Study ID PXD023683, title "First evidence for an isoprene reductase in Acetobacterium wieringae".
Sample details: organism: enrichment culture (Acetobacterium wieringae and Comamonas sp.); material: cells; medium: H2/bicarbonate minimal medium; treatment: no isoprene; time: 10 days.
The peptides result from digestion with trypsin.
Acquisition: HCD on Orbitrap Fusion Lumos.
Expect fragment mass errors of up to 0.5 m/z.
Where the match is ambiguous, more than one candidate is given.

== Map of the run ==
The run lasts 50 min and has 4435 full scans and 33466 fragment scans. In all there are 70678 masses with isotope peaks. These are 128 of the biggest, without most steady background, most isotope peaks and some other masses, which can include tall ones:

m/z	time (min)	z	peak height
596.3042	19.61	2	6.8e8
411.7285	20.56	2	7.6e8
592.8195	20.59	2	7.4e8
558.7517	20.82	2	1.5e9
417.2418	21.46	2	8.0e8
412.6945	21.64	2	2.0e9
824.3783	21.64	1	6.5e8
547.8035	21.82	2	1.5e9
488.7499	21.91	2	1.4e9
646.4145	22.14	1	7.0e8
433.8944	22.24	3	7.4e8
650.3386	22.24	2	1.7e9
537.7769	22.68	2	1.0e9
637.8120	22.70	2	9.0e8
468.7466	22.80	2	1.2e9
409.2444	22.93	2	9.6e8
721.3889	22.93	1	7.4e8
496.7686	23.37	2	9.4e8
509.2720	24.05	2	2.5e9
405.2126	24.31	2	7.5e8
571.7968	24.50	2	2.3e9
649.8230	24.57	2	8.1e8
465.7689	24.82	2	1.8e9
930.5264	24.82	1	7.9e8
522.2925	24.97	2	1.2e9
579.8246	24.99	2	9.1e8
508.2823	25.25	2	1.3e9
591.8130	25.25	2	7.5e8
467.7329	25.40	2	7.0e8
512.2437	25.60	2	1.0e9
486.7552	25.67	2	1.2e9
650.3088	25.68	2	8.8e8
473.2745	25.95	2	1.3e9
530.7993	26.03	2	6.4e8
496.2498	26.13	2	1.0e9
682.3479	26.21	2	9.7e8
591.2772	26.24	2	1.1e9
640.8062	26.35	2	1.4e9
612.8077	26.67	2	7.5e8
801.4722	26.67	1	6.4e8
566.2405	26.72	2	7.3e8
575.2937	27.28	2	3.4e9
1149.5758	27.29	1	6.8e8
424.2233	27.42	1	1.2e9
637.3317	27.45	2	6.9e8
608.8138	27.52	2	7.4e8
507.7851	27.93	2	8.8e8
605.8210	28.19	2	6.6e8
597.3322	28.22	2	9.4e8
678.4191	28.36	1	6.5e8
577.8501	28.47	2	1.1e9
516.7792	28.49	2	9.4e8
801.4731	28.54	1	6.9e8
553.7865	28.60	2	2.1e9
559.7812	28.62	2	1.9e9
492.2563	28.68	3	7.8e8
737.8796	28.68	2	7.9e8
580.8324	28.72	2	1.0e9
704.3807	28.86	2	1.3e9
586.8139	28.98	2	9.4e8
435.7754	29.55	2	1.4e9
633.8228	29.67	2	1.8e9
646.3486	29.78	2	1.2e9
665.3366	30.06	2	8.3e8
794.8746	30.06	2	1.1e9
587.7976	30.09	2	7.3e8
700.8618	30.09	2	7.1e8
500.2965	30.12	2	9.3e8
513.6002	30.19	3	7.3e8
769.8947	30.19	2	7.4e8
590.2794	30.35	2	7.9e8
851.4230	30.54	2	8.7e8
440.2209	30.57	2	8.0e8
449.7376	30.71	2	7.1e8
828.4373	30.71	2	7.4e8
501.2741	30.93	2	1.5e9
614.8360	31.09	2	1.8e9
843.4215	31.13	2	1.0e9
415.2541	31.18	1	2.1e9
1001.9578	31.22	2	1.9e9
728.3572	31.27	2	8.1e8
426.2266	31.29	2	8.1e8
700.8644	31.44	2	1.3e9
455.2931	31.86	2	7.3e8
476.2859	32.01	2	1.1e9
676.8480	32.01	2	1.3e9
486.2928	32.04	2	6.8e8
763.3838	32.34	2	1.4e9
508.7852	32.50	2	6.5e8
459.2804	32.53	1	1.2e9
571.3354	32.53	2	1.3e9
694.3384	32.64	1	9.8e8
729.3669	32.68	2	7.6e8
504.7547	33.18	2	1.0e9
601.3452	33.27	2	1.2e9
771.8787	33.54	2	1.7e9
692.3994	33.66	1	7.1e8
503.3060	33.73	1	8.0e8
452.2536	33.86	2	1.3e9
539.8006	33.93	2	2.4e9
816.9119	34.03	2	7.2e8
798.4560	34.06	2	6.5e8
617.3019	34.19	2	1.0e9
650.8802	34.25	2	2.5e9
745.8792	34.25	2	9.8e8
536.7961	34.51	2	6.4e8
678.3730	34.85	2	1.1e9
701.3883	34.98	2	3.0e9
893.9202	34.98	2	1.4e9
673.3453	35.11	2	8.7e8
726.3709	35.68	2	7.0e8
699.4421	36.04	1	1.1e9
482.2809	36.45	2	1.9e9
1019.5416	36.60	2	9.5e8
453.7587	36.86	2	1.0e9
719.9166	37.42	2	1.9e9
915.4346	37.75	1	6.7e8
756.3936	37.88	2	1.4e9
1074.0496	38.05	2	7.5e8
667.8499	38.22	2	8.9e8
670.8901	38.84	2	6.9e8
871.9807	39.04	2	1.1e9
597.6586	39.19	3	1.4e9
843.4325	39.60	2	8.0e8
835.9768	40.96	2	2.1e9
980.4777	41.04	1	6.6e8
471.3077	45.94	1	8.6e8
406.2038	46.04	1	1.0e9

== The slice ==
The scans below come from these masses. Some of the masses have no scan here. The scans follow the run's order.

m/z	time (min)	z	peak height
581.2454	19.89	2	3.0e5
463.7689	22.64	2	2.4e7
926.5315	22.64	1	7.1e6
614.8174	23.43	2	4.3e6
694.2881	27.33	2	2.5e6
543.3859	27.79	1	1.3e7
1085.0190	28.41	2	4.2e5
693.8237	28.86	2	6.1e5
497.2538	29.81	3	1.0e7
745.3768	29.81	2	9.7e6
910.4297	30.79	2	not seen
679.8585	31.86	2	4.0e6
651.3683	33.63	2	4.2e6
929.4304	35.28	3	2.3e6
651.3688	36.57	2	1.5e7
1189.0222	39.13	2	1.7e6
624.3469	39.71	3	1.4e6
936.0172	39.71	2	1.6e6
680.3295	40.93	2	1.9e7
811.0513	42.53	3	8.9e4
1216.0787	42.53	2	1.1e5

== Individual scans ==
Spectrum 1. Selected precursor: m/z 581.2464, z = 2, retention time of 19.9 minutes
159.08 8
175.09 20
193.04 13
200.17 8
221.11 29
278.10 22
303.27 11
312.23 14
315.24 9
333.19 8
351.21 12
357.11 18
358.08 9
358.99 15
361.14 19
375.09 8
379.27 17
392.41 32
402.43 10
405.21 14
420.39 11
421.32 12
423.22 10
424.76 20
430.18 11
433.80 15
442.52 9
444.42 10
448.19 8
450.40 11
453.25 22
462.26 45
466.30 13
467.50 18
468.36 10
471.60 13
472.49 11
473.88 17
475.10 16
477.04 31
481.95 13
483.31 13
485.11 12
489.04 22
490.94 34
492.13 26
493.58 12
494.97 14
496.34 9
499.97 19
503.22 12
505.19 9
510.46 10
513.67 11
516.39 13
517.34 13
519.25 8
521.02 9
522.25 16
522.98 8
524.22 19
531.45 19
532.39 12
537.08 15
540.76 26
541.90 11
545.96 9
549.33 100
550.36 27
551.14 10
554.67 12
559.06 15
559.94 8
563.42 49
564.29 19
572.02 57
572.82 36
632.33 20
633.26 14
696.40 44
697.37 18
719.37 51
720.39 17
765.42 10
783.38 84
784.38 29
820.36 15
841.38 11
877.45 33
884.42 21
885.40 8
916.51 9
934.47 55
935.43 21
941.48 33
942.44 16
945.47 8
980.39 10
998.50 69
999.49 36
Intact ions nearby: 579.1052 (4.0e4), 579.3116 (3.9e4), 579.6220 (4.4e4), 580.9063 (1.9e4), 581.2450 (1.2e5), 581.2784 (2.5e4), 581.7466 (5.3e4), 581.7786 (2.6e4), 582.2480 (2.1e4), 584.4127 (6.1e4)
Candidate sequences: {"YGGTSM(ox)GSTER": "99%"}
Labelled peaks: y(1) (175.09) | y(3) (405.21) | y(5) (549.33) | y(6) (696.40) | y(7) (783.38) | y(7)^2 (392.41) | y(8) (884.42) | y(9) (941.48) | y(10) (998.50) | b(2) (221.11) | b(3) (278.10) | b(4) (379.27) | b(5) (466.30) | b(4)-18 (361.14) | b(5)-18 (448.19) | a(4) (351.21) | p-18^2 (572.02) | y(5) isotope (550.36) | y(6) isotope (697.37) | y(7) isotope (784.38) | y(8) isotope (885.40) | y(9) isotope (942.44) | y(10) isotope (999.49)

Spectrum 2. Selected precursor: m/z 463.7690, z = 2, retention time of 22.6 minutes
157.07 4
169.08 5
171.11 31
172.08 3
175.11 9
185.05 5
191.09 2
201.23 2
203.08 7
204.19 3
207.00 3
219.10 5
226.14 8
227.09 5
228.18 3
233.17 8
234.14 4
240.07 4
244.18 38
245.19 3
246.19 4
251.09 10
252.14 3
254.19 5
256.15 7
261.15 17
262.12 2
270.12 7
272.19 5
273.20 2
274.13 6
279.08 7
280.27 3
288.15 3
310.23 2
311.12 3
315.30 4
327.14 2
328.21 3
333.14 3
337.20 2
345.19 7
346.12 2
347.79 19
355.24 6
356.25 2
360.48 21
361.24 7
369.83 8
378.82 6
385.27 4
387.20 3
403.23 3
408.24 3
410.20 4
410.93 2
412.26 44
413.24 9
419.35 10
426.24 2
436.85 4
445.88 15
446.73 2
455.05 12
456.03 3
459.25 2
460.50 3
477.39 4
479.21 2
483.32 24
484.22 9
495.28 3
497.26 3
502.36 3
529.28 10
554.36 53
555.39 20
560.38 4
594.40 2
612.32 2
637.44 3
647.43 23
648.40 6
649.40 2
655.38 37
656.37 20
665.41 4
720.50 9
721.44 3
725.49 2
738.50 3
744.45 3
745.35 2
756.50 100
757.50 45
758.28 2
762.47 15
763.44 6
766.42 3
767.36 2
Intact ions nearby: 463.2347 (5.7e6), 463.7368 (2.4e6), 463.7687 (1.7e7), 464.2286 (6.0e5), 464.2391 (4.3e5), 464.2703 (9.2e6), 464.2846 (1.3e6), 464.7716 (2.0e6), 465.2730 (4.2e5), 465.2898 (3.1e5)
Candidate sequences: {"AVTTAAPAPK": "99%"}
Labelled peaks: y(3) (315.30) | y(4) (412.26) | y(5) (483.32) | y(6) (554.36) | y(7) (655.38) | y(8) (756.50) | b(2) (171.11) | b(3) (272.19) | b(7) (612.32) | y(2)-18 (226.14) | y(9)-18^2 (419.35) | b(3)-18 (254.19) | b(4)-18 (355.24) | b(5)-18 (426.24) | b(6)-18 (497.26) | b(8)-18 (665.41) | b(9)-18 (762.47) | a(4) (345.19) | y(2) or a(3) (244.18) | p-18^2 (455.05) | y(4) isotope (413.24) | y(5) isotope (484.22) | y(6) isotope (555.39) | y(7) isotope (656.37) | y(8) isotope (757.50) | b(9)-18 isotope (763.44)

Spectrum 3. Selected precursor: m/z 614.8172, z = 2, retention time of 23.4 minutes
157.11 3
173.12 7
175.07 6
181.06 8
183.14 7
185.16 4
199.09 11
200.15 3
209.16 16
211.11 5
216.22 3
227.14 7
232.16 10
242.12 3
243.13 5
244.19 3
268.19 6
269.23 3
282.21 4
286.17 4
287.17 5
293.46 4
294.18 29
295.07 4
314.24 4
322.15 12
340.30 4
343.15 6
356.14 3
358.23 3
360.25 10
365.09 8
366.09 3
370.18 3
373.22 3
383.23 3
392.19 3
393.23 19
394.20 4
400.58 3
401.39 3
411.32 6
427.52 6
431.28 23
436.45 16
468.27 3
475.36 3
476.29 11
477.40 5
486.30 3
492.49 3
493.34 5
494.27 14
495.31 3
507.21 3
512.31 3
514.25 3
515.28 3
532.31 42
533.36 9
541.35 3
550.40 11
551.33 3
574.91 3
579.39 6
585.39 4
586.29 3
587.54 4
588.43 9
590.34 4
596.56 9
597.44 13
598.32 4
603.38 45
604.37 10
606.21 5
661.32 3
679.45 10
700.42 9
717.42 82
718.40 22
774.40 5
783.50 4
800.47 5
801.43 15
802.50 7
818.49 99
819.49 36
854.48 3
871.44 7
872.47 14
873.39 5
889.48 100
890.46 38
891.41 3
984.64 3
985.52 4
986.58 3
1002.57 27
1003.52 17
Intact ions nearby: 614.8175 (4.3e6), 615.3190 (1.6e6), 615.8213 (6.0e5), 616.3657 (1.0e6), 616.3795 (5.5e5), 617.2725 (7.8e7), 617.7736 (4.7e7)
Candidate sequences: {"EPIATNATAQGR": "99%"}
Labelled peaks: y(1) (175.07) | y(2) (232.16) | y(3) (360.25) | y(4) (431.28) | y(5) (532.31) | y(6) (603.38) | y(7) (717.42) | y(8) (818.49) | y(9) (889.48) | y(10) (1002.57) | y(11)^2 (550.40) | b(2) (227.14) | b(3) (340.30) | b(4) (411.32) | b(5) (512.31) | y(1)-18 (157.11) | y(5)-17 (515.28) | y(6)-18 (585.39) | y(7)-17 (700.42) | y(8)-18 (800.47) | y(8)-17 (801.43) | y(9)-18 (871.44) | y(9)-17 (872.47) | y(9)-18^2 (436.45) | y(10)-18 (984.64) | y(10)-17 (985.52) | b(2)-18 (209.16) | b(3)-18 (322.15) | b(4)-18 (393.23) | b(5)-18 (494.27) | b(7)-18 (679.45) | a(2) (199.09) | a(4) (383.23) | b(4)-18 isotope (394.20) | y(5) isotope (533.36) | y(6) isotope (604.37) | y(7) isotope (718.40) | y(8)-17 isotope (802.50) | y(8) isotope (819.49) | y(9)-17 isotope (873.39) | y(9) isotope (890.46) | y(10)-17 isotope (986.58) | y(10) isotope (1003.52)

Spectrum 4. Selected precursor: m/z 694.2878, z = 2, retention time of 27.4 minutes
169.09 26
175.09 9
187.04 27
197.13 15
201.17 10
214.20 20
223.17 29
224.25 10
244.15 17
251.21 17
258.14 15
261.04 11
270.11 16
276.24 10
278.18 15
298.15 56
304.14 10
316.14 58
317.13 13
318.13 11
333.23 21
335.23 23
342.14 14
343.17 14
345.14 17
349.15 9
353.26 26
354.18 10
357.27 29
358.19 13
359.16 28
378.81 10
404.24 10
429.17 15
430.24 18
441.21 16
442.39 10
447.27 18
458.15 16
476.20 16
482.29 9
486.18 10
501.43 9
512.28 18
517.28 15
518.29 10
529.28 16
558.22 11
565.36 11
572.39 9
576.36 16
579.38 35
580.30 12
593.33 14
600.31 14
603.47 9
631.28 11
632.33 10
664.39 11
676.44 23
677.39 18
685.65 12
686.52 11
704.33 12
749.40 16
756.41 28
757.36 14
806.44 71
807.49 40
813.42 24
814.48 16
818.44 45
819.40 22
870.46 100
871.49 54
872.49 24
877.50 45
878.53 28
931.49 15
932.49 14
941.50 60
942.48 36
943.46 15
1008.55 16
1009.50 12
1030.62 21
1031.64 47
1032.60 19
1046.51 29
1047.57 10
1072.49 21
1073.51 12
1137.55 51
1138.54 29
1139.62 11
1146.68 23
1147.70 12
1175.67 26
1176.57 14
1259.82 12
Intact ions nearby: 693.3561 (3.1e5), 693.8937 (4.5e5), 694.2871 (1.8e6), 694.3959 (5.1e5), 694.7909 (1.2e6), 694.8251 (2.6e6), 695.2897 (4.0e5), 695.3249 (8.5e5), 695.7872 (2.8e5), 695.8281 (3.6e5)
Candidate sequences: {"EGEMAGGPM(ox)YAMK": "99%"}
Labelled peaks: y(2) (278.18) | y(3) (349.15) | y(4) (512.28) | y(6) (756.41) | y(6)^2 (378.81) | y(7) (813.42) | y(8) (870.46) | y(9) (941.50) | y(10) (1072.49) | b(2) (187.04) | b(3) (316.14) | b(4) (447.27) | b(5) (518.29) | b(2)-18 (169.09) | b(3)-18 (298.15) | b(4)-18 (429.17) | y(6) isotope (757.36) | y(7) isotope (814.48) | y(8) isotope (871.49) | y(9) isotope (942.48) | y(10) isotope (1073.51)

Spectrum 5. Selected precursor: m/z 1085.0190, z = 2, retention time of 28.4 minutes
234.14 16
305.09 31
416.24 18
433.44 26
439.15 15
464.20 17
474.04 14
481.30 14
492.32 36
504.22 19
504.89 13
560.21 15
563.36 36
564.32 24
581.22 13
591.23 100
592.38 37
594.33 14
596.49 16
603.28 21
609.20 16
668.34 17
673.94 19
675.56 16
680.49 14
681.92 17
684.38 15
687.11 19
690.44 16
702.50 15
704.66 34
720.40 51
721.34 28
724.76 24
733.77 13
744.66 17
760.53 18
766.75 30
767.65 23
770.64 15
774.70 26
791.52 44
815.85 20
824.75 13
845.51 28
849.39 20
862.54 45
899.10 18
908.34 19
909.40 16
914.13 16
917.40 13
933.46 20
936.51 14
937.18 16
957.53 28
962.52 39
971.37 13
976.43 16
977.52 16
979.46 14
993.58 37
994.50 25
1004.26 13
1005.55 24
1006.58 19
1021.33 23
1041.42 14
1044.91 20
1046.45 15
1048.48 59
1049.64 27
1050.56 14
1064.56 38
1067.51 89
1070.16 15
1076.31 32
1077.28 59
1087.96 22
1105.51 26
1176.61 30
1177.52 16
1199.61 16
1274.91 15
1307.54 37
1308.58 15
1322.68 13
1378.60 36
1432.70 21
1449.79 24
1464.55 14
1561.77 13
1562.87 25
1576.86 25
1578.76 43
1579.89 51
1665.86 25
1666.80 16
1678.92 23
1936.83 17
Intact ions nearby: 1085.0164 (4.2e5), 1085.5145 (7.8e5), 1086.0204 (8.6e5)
Candidate sequences: {"(pyro)-QKDHVEQQEAMASLSAQASK": "99%"}
Labelled peaks: y(2) (234.14) | y(3) (305.09) | y(5) (504.22) | y(8) (791.52) | y(9) (862.54) | y(10) (993.58) | y(11) (1064.56) | y(14) (1449.79) | y(15) (1578.76) | b(4) (492.32) | b(6) (720.40) | b(8) (976.43) | b(9) (1105.51) | b(10) (1176.61) | b(11) (1307.54) | b(12) (1378.60) | b(15) (1665.86) | y(4)-17 (416.24) | y(9)-17 (845.51) | y(14)-17 (1432.70) | a(4) (464.20) | a(5) (563.36) | b(5) or y(6) (591.23) | b(14)-17 or y(15)-17 (1561.77) | p-18^2 (1076.31) | b(6) isotope (721.34) | y(10) isotope (994.50) | b(10) isotope (1177.52) | b(11) isotope (1308.58) | y(15) isotope (1579.89) | b(15) isotope (1666.80)

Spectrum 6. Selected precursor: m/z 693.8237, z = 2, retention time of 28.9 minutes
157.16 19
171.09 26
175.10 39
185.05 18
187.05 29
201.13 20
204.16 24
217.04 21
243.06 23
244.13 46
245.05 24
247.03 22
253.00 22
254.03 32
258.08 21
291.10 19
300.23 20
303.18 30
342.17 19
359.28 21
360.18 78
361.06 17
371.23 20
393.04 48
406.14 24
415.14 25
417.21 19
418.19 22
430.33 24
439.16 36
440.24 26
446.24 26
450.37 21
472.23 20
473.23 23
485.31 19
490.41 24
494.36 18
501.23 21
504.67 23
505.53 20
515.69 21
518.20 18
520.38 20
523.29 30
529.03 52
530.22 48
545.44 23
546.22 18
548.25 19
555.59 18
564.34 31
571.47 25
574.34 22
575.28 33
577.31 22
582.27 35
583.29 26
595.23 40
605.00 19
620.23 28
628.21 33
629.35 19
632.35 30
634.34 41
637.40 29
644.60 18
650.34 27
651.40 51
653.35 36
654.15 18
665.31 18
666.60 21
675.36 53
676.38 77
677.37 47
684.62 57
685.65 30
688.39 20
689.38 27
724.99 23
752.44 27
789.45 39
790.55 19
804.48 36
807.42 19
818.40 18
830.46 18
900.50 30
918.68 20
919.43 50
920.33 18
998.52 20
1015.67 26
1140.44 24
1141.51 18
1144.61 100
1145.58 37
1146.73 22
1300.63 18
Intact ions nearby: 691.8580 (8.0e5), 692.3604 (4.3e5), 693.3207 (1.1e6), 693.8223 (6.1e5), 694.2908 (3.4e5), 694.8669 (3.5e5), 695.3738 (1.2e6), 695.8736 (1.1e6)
Candidate sequences: no peptide assigned

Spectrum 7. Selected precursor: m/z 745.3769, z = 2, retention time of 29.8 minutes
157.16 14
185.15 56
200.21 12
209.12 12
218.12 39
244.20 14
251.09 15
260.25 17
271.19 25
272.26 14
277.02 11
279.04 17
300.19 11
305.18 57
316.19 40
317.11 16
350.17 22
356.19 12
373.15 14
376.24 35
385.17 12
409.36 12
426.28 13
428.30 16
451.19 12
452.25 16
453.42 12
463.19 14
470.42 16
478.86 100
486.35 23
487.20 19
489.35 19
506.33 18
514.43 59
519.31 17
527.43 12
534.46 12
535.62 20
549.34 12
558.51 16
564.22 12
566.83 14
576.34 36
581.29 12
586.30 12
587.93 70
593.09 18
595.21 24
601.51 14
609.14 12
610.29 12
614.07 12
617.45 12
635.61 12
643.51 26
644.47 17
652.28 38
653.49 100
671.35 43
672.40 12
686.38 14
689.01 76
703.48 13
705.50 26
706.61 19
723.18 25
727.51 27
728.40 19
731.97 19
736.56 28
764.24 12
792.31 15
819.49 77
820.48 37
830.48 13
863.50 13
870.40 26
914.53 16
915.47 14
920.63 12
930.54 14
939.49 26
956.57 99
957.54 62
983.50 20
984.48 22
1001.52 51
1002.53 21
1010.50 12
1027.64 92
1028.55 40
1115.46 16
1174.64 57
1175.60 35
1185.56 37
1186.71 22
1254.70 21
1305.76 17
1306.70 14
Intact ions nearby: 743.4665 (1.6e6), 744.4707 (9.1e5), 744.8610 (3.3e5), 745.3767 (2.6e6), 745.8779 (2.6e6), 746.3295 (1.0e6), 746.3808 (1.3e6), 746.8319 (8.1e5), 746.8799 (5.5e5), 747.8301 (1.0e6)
Candidate sequences: {"LAMFAHNESLASAK": "99%"}
Labelled peaks: y(2) (218.12) | y(3) (305.18) | y(4) (376.24) | y(5) (489.35) | y(6) (576.34) | y(7) (705.50) | y(8) (819.49) | y(9) (956.57) | y(9)^2 (478.86) | y(10) (1027.64) | y(10)^2 (514.43) | y(11) (1174.64) | y(11)^2 (587.93) | y(12) (1305.76) | y(12)^2 (653.49) | y(13)^2 (689.01) | b(2) (185.15) | b(3) (316.19) | b(4) (463.19) | b(6) (671.35) | b(8) (914.53) | b(9) (1001.52) | b(11) (1185.56) | y(9)-17 (939.49) | y(10)-17 (1010.50) | b(9)-18 (983.50) | b(9)-17 (984.48) | b(12)-18 (1254.70) | a(2) (157.16) | a(5) (506.33) | p-18^2 (736.56) | b(6) isotope (672.40) | y(8) isotope (820.48) | y(9) isotope (957.54) | b(9) isotope (1002.53) | y(10) isotope (1028.55) | y(11) isotope (1175.60) | b(11) isotope (1186.71) | y(12) isotope (1306.70)

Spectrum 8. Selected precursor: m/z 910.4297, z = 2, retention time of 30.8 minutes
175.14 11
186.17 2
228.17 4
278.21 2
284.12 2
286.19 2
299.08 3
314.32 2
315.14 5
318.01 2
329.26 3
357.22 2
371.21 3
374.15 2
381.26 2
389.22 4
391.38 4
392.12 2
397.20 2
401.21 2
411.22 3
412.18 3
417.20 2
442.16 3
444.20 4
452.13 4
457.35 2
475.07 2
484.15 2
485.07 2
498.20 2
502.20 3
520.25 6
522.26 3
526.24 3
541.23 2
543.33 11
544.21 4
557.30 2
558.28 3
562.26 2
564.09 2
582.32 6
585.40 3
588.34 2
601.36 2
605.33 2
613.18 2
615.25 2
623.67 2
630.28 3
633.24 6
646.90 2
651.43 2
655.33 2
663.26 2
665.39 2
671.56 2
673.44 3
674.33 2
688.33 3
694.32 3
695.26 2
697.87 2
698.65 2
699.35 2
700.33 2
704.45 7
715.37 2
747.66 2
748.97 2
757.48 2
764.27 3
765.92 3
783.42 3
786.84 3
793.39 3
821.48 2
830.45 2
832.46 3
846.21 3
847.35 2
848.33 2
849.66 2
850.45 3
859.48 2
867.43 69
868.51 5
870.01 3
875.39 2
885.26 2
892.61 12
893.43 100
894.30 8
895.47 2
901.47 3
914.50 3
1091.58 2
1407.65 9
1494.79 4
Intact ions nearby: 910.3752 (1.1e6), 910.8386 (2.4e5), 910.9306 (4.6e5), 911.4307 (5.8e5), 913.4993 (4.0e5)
Candidate sequences: unassigned

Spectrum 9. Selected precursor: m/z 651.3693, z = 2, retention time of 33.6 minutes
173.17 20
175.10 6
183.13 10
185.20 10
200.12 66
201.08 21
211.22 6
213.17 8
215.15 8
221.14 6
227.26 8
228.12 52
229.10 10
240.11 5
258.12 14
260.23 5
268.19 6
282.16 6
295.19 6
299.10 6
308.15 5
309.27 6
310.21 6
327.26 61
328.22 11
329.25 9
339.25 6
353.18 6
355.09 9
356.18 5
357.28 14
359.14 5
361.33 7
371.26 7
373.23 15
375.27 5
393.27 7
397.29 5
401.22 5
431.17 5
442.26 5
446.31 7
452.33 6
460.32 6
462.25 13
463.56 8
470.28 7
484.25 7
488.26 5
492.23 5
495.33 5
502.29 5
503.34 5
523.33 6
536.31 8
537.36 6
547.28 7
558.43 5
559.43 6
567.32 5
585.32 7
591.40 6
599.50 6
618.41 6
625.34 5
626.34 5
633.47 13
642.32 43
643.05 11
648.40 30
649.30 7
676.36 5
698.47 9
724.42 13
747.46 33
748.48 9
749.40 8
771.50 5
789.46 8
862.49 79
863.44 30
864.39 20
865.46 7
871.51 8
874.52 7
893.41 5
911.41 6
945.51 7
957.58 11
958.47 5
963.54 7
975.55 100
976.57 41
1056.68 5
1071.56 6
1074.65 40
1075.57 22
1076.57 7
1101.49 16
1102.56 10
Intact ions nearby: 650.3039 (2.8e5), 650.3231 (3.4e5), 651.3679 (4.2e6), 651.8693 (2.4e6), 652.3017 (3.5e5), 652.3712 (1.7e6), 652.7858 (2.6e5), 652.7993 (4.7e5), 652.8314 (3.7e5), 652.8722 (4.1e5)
Candidate sequences: {"NLVLN(deam)VGETTIK": "98%"}
Labelled peaks: y(2) (260.23) | y(3) (361.33) | y(4) (462.25) | y(5) (591.40) | y(6) (648.40) | y(7) (747.46) | y(8) (862.49) | y(9) (975.55) | y(10) (1074.65) | b(2) (228.12) | b(3) (327.26) | y(9)-18 (957.58) | y(10)-18 (1056.68) | b(2)-17 (211.22) | b(3)-18 (309.27) | b(3)-17 (310.21) | a(2) (200.12) | p-18^2 (642.32) | y(6) isotope (649.30) | y(7) isotope (748.48) | y(8) isotope (863.44) | y(9) isotope (976.57) | y(10) isotope (1075.57)

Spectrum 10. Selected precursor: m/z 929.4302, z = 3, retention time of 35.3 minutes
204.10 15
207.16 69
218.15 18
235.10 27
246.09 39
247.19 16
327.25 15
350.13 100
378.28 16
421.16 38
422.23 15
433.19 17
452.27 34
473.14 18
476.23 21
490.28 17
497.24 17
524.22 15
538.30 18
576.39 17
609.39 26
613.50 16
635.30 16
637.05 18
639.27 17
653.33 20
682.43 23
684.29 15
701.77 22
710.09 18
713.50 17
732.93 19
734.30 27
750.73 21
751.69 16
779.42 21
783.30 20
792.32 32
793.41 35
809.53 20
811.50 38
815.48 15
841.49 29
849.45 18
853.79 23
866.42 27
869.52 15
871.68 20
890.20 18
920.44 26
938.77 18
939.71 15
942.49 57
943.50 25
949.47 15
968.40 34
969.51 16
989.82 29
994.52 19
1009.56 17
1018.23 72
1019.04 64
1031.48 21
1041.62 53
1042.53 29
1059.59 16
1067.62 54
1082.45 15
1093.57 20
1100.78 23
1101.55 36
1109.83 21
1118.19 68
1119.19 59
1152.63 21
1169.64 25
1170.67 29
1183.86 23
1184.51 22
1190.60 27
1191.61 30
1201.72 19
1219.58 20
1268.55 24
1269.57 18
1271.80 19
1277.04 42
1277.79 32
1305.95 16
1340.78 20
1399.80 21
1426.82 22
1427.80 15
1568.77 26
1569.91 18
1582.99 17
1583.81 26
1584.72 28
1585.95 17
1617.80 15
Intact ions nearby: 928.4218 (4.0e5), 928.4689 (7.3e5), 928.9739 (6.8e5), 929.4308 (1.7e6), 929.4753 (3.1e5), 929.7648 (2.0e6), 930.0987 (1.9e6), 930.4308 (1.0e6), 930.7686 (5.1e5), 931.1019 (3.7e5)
Candidate sequences: {"AYDAMTVGTGNHAASAVQVMEETYAAK": "99%"}
Labelled peaks: y(2) (218.15) | y(4) (452.27) | y(6) (682.43) | y(7) (811.50) | y(8) (942.49) | y(9) (1041.62) | y(10) (1169.64) | y(13) (1426.82) | y(15) (1568.77) | y(16)^2 (853.79) | y(19)^2 (989.82) | y(20)^2 (1018.23) | y(21)^2 (1067.62) | y(22)^2 (1118.19) | y(23)^2 (1183.86) | y(24)^2 (1219.58) | y(25)^2 (1277.04) | b(2) (235.10) | b(3) (350.13) | b(4) (421.16) | b(6) (653.33) | b(17) (1617.80) | y(7)-18 (793.41) | b(6)-18 (635.30) | b(7)-18 (734.30) | b(10)-18 (949.47) | a(2) (207.16) | a(5) (524.22) | a(12) (1190.60) | b(17)^2 or b(8) (809.53) | b(4) isotope (422.23) | y(8) isotope (943.50) | y(9) isotope (1042.53) | y(13) isotope (1427.80) | y(15) isotope (1569.91)

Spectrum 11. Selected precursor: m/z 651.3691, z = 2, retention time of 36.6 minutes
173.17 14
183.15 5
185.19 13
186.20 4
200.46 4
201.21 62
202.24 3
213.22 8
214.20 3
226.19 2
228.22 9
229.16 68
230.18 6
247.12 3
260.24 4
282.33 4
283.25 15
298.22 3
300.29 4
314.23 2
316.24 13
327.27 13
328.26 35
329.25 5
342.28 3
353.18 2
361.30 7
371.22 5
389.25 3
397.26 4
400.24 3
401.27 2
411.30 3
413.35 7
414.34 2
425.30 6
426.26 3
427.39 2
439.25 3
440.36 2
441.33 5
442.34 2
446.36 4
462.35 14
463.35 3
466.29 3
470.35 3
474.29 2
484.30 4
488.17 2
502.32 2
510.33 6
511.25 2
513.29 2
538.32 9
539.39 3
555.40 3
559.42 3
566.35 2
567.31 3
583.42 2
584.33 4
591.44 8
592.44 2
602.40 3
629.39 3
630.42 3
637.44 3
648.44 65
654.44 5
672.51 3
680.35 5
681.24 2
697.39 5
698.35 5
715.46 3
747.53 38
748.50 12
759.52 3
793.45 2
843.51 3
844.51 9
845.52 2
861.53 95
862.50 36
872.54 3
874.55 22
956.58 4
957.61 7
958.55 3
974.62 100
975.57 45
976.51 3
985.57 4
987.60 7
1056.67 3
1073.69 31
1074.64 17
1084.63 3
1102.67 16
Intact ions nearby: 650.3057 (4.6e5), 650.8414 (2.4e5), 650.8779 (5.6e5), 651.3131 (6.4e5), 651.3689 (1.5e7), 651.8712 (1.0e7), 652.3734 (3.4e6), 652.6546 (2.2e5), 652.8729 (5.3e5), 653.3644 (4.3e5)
The same precursor as scan 9, but 3 min later. A modification may sit on another residue here, which would move the fragments between the two sites. Recurring here: scan 9's y(2), y(3), y(4), y(5), y(6) and y(7).
Candidate sequences: {"N(deam)LVLNVGETTIK": "90%", "NLVLN(deam)VGETTIK": "5%"}
Labelled peaks for the leading candidate: y(2) (260.24) | y(3) (361.30) | y(4) (462.35) | y(5) (591.44) | y(6) (648.44) | y(7) (747.53) | y(8) (861.53) | y(9) (974.62) | y(10) (1073.69) | b(2) (229.16) | b(3) (328.26) | b(4) (441.33) | b(5) (555.40) | b(6) (654.44) | y(8)-18 (843.51) | y(8)-17 (844.51) | y(9)-18 (956.58) | y(9)-17 (957.61) | y(10)-17 (1056.67) | b(5)-17 (538.32) | b(6)-17 (637.44) | a(2) (201.21) | a(3) (300.29) | a(4) (413.35) | y(4) isotope (463.35) | b(5)-17 isotope (539.39) | y(5) isotope (592.44) | y(7) isotope (748.50) | y(8)-17 isotope (845.52) | y(8) isotope (862.50) | y(9)-17 isotope (958.55) | y(9) isotope (975.57) | y(10) isotope (1074.64)

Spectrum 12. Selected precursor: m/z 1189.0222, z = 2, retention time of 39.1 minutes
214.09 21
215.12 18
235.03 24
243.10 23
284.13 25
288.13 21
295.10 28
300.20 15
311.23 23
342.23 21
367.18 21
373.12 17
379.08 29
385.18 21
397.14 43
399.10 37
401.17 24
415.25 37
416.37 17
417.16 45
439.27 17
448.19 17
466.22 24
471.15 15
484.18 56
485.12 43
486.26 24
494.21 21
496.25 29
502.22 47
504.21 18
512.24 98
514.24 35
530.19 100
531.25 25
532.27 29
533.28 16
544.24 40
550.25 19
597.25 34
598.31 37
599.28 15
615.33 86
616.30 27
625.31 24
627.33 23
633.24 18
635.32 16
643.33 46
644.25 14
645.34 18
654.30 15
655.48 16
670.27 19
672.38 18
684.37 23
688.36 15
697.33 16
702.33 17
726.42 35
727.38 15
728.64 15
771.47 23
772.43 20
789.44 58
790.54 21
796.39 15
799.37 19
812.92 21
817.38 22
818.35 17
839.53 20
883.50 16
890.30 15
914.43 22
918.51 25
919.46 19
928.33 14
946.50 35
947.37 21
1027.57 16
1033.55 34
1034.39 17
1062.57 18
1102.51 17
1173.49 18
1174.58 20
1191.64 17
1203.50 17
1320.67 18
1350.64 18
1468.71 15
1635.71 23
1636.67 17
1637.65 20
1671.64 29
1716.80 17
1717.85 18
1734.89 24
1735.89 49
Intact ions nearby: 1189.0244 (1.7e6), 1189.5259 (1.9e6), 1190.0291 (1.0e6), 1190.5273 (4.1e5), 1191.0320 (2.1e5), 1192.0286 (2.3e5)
Candidate sequences: {"LEGDDIPVSTFTGVEDGTFM(ox)SGS": "99%"}
Labelled peaks: y(4) (397.14) | y(5) (544.24) | y(6) (645.34) | y(7) (702.33) | y(8) (817.38) | y(9) (946.50) | y(11) (1102.51) | y(12) (1203.50) | y(13) (1350.64) | y(16) (1637.65) | y(17) (1734.89) | b(2) (243.10) | b(3) (300.20) | b(4) (415.25) | b(5) (530.19) | b(6) (643.33) | b(8) (839.53) | b(10) (1027.57) | b(11) (1174.58) | y(8)-18 (799.37) | y(9)-18 (928.33) | y(17)-18 (1716.80) | b(5)-18 (512.24) | b(6)-18 (625.31) | a(5) (502.22) | a(6) (615.33) | b(5) isotope (531.25) | b(6) isotope (644.25) | y(9) isotope (947.37) | y(17)-18 isotope (1717.85)

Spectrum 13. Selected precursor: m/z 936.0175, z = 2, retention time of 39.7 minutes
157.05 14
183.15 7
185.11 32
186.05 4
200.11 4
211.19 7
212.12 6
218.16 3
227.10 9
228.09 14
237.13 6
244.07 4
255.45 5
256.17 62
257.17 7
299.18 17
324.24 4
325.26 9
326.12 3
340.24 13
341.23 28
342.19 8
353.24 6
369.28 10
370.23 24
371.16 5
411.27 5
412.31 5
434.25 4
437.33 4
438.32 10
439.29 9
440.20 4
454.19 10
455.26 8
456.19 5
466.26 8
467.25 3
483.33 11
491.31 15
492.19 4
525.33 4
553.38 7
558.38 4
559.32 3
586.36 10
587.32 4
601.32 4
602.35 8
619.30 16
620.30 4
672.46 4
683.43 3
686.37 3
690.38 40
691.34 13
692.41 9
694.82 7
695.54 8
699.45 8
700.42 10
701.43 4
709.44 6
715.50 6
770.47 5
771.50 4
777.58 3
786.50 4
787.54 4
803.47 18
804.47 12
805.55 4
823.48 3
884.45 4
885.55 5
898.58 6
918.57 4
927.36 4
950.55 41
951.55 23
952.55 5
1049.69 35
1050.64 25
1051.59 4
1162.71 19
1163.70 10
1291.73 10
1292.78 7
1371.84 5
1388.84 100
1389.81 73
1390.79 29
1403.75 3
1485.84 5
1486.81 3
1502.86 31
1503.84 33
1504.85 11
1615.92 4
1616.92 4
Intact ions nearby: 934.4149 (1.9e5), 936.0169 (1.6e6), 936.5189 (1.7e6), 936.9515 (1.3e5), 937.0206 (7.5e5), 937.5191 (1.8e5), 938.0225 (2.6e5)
Candidate sequences: {"IAAINPEIVFIAQGSEAK": "99%"}
Labelled peaks: y(2) (218.16) | y(4) (434.25) | y(5) (491.31) | y(6) (619.30) | y(7) (690.38) | y(8) (803.47) | y(9) (950.55) | y(10) (1049.69) | y(10)^2 (525.33) | y(11) (1162.71) | y(12) (1291.73) | y(13) (1388.84) | y(14) (1502.86) | y(15) (1615.92) | b(2) (185.11) | b(3) (256.17) | b(4) (369.28) | b(5) (483.33) | b(7) (709.44) | y(2)-18 (200.11) | y(6)-18 (601.32) | y(6)-17 (602.35) | y(7)-18 (672.46) | y(8)-17 (786.50) | y(13)-17 (1371.84) | y(14)-17 (1485.84) | b(5)-17 (466.26) | a(2) (157.05) | a(3) (228.09) | a(4) (341.23) | b(5)-17 isotope (467.25) | y(5) isotope (492.19) | y(6) isotope (620.30) | y(9) isotope (951.55) | y(12) isotope (1292.78) | y(13) isotope (1389.81) | y(14)-17 isotope (1486.81) | y(14) isotope (1503.84) | y(15) isotope (1616.92)

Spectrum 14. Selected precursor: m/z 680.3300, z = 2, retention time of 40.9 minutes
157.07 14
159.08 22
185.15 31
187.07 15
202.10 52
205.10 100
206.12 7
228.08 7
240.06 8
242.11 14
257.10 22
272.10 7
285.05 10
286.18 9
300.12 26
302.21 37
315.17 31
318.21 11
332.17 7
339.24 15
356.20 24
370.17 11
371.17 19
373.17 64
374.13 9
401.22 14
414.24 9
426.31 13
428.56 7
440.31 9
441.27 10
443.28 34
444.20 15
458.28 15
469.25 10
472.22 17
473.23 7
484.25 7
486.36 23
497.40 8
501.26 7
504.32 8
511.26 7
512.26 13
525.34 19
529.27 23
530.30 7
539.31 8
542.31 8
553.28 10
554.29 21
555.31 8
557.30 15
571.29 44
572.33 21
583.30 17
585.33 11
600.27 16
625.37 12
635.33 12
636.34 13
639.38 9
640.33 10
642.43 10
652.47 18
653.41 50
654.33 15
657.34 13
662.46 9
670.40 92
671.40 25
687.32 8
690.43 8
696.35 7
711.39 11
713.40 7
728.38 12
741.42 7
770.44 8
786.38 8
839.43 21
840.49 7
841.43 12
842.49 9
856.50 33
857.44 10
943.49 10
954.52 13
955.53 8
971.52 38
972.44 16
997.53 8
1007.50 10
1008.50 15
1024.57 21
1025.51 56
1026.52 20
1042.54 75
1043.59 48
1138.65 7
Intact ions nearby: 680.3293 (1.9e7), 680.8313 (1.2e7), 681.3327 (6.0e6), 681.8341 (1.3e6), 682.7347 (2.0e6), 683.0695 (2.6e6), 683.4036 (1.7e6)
Candidate sequences: {"SNIQQVWDAIAD": "99%"}
Labelled peaks: y(2) (205.10) | y(3) (318.21) | y(5) (504.32) | y(6) (690.43) | b(2) (202.10) | b(3) (315.17) | b(4) (443.28) | b(5) (571.29) | b(6) (670.40) | b(7) (856.50) | b(8) (971.52) | b(9) (1042.54) | y(2)-18 (187.07) | b(2)-17 (185.15) | b(4)-17 (426.31) | b(5)-18 (553.28) | b(5)-17 (554.29) | b(6)-18 (652.47) | b(6)-17 (653.41) | b(7)-17 (839.43) | b(8)-17 (954.52) | b(9)-18 (1024.57) | b(9)-17 (1025.51) | b(10)-17 (1138.65) | a(6) (642.43) | W immonium (159.08) | b(5)-17 isotope (555.31) | b(5) isotope (572.33) | b(6)-17 isotope (654.33) | b(7)-17 isotope (840.49) | b(7) isotope (857.44) | b(8)-17 isotope (955.53) | b(8) isotope (972.44) | b(9)-17 isotope (1026.52) | b(9) isotope (1043.59)

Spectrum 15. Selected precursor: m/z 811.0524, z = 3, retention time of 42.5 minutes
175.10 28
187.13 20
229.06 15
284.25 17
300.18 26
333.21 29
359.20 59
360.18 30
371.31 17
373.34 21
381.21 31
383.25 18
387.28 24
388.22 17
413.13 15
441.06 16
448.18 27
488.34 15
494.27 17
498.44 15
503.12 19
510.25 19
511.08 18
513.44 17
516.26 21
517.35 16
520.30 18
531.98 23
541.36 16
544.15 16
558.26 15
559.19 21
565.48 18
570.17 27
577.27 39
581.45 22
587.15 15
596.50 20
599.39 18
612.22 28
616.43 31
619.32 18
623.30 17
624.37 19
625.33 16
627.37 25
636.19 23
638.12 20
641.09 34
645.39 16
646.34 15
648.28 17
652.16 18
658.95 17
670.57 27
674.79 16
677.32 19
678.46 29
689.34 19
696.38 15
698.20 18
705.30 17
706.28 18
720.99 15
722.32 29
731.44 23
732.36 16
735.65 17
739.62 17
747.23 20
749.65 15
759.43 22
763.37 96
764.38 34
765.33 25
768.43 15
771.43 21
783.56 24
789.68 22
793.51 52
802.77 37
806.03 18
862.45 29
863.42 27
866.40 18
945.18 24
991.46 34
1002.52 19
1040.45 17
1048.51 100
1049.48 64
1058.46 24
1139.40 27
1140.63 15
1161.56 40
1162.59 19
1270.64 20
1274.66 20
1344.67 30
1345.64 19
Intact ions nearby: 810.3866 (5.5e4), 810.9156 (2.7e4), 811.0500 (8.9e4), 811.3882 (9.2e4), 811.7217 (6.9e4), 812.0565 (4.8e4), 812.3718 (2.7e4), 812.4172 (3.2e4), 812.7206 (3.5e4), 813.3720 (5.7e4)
Candidate sequences: {"AAMLEENPDSVLIGEVWEDASR": "99%"}
Labelled peaks: y(1) (175.10) | y(3) (333.21) | y(4) (448.18) | y(5) (577.27) | y(6) (763.37) | y(7) (862.45) | y(8) (991.46) | y(9) (1048.51) | y(10) (1161.56) | y(10)^2 (581.45) | y(11) (1274.66) | y(11)^2 (638.12) | b(4) (387.28) | b(5) (516.26) | b(6) (645.39) | b(7) (759.43) | b(10) (1058.46) | b(12) (1270.64) | b(14)^2 (720.99) | b(10)-18 (1040.45) | a(4) (359.20) | y(6) isotope (764.38) | y(9) isotope (1049.48) | y(10) isotope (1162.59)

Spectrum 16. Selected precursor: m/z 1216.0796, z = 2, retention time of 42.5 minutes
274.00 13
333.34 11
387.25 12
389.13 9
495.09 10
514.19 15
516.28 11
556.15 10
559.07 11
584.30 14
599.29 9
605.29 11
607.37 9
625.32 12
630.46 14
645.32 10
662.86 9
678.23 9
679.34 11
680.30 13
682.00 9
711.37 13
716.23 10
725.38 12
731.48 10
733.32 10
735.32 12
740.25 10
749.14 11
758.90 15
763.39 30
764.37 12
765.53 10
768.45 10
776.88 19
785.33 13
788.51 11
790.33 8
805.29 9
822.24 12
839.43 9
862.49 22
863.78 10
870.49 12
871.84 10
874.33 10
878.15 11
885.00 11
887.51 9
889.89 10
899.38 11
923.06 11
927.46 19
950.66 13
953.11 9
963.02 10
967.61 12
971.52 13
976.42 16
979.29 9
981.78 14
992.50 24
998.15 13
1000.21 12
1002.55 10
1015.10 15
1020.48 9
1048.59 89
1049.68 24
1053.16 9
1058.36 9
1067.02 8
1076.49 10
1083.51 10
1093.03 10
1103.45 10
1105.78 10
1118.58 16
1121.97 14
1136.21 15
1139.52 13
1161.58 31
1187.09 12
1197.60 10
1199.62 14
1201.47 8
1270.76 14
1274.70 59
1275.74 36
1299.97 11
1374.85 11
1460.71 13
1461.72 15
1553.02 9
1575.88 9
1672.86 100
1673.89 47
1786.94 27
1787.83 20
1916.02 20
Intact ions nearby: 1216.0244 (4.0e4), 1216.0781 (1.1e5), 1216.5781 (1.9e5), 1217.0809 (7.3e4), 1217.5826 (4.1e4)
The same neutral mass as scan 15, at another charge and at about the same time. The peaks in common include scan 15's b(10), b(12), y(3), y(6), y(7), y(9), y(10) and y(11).
Candidate sequences: {"AAMLEENPDSVLIGEVWEDASR": "99%"}
Labelled peaks: y(3) (333.34) | y(6) (763.39) | y(7) (862.49) | y(9) (1048.59) | y(10) (1161.58) | y(11) (1274.70) | y(13) (1460.71) | y(14) (1575.88) | y(14)^2 (788.51) | y(15) (1672.86) | y(16) (1786.94) | y(17) (1916.02) | b(4) (387.25) | b(5) (516.28) | b(6) (645.32) | b(9) (971.52) | b(10) (1058.36) | b(12) (1270.76) | b(8)-17 (839.43) | b(11)-18 (1139.52) | y(6) isotope (764.37) | y(9) isotope (1049.68) | y(11) isotope (1275.74) | y(13) isotope (1461.72) | y(15) isotope (1673.89) | y(16) isotope (1787.83)

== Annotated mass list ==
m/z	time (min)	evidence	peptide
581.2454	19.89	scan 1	YGGTSM(ox)GSTER
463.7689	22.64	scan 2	AVTTAAPAPK
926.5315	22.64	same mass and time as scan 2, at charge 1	AVTTAAPAPK
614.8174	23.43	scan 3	EPIATNATAQGR
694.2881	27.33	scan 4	EGEMAGGPM(ox)YAMK
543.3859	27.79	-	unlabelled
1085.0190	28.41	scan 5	(pyro)-QKDHVEQQEAMASLSAQASK
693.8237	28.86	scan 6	unlabelled
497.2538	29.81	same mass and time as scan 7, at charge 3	LAMFAHNESLASAK
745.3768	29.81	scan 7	LAMFAHNESLASAK
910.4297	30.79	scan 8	unlabelled
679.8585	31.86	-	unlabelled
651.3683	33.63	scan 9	NLVLN(deam)VGETTIK
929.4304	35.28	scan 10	AYDAMTVGTGNHAASAVQVMEETYAAK
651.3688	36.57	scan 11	N(deam)LVLNVGETTIK (site uncertain)
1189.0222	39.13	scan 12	LEGDDIPVSTFTGVEDGTFM(ox)SGS
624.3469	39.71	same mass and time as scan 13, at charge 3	IAAINPEIVFIAQGSEAK
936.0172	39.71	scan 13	IAAINPEIVFIAQGSEAK
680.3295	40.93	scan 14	SNIQQVWDAIAD
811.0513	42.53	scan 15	AAMLEENPDSVLIGEVWEDASR
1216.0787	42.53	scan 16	AAMLEENPDSVLIGEVWEDASR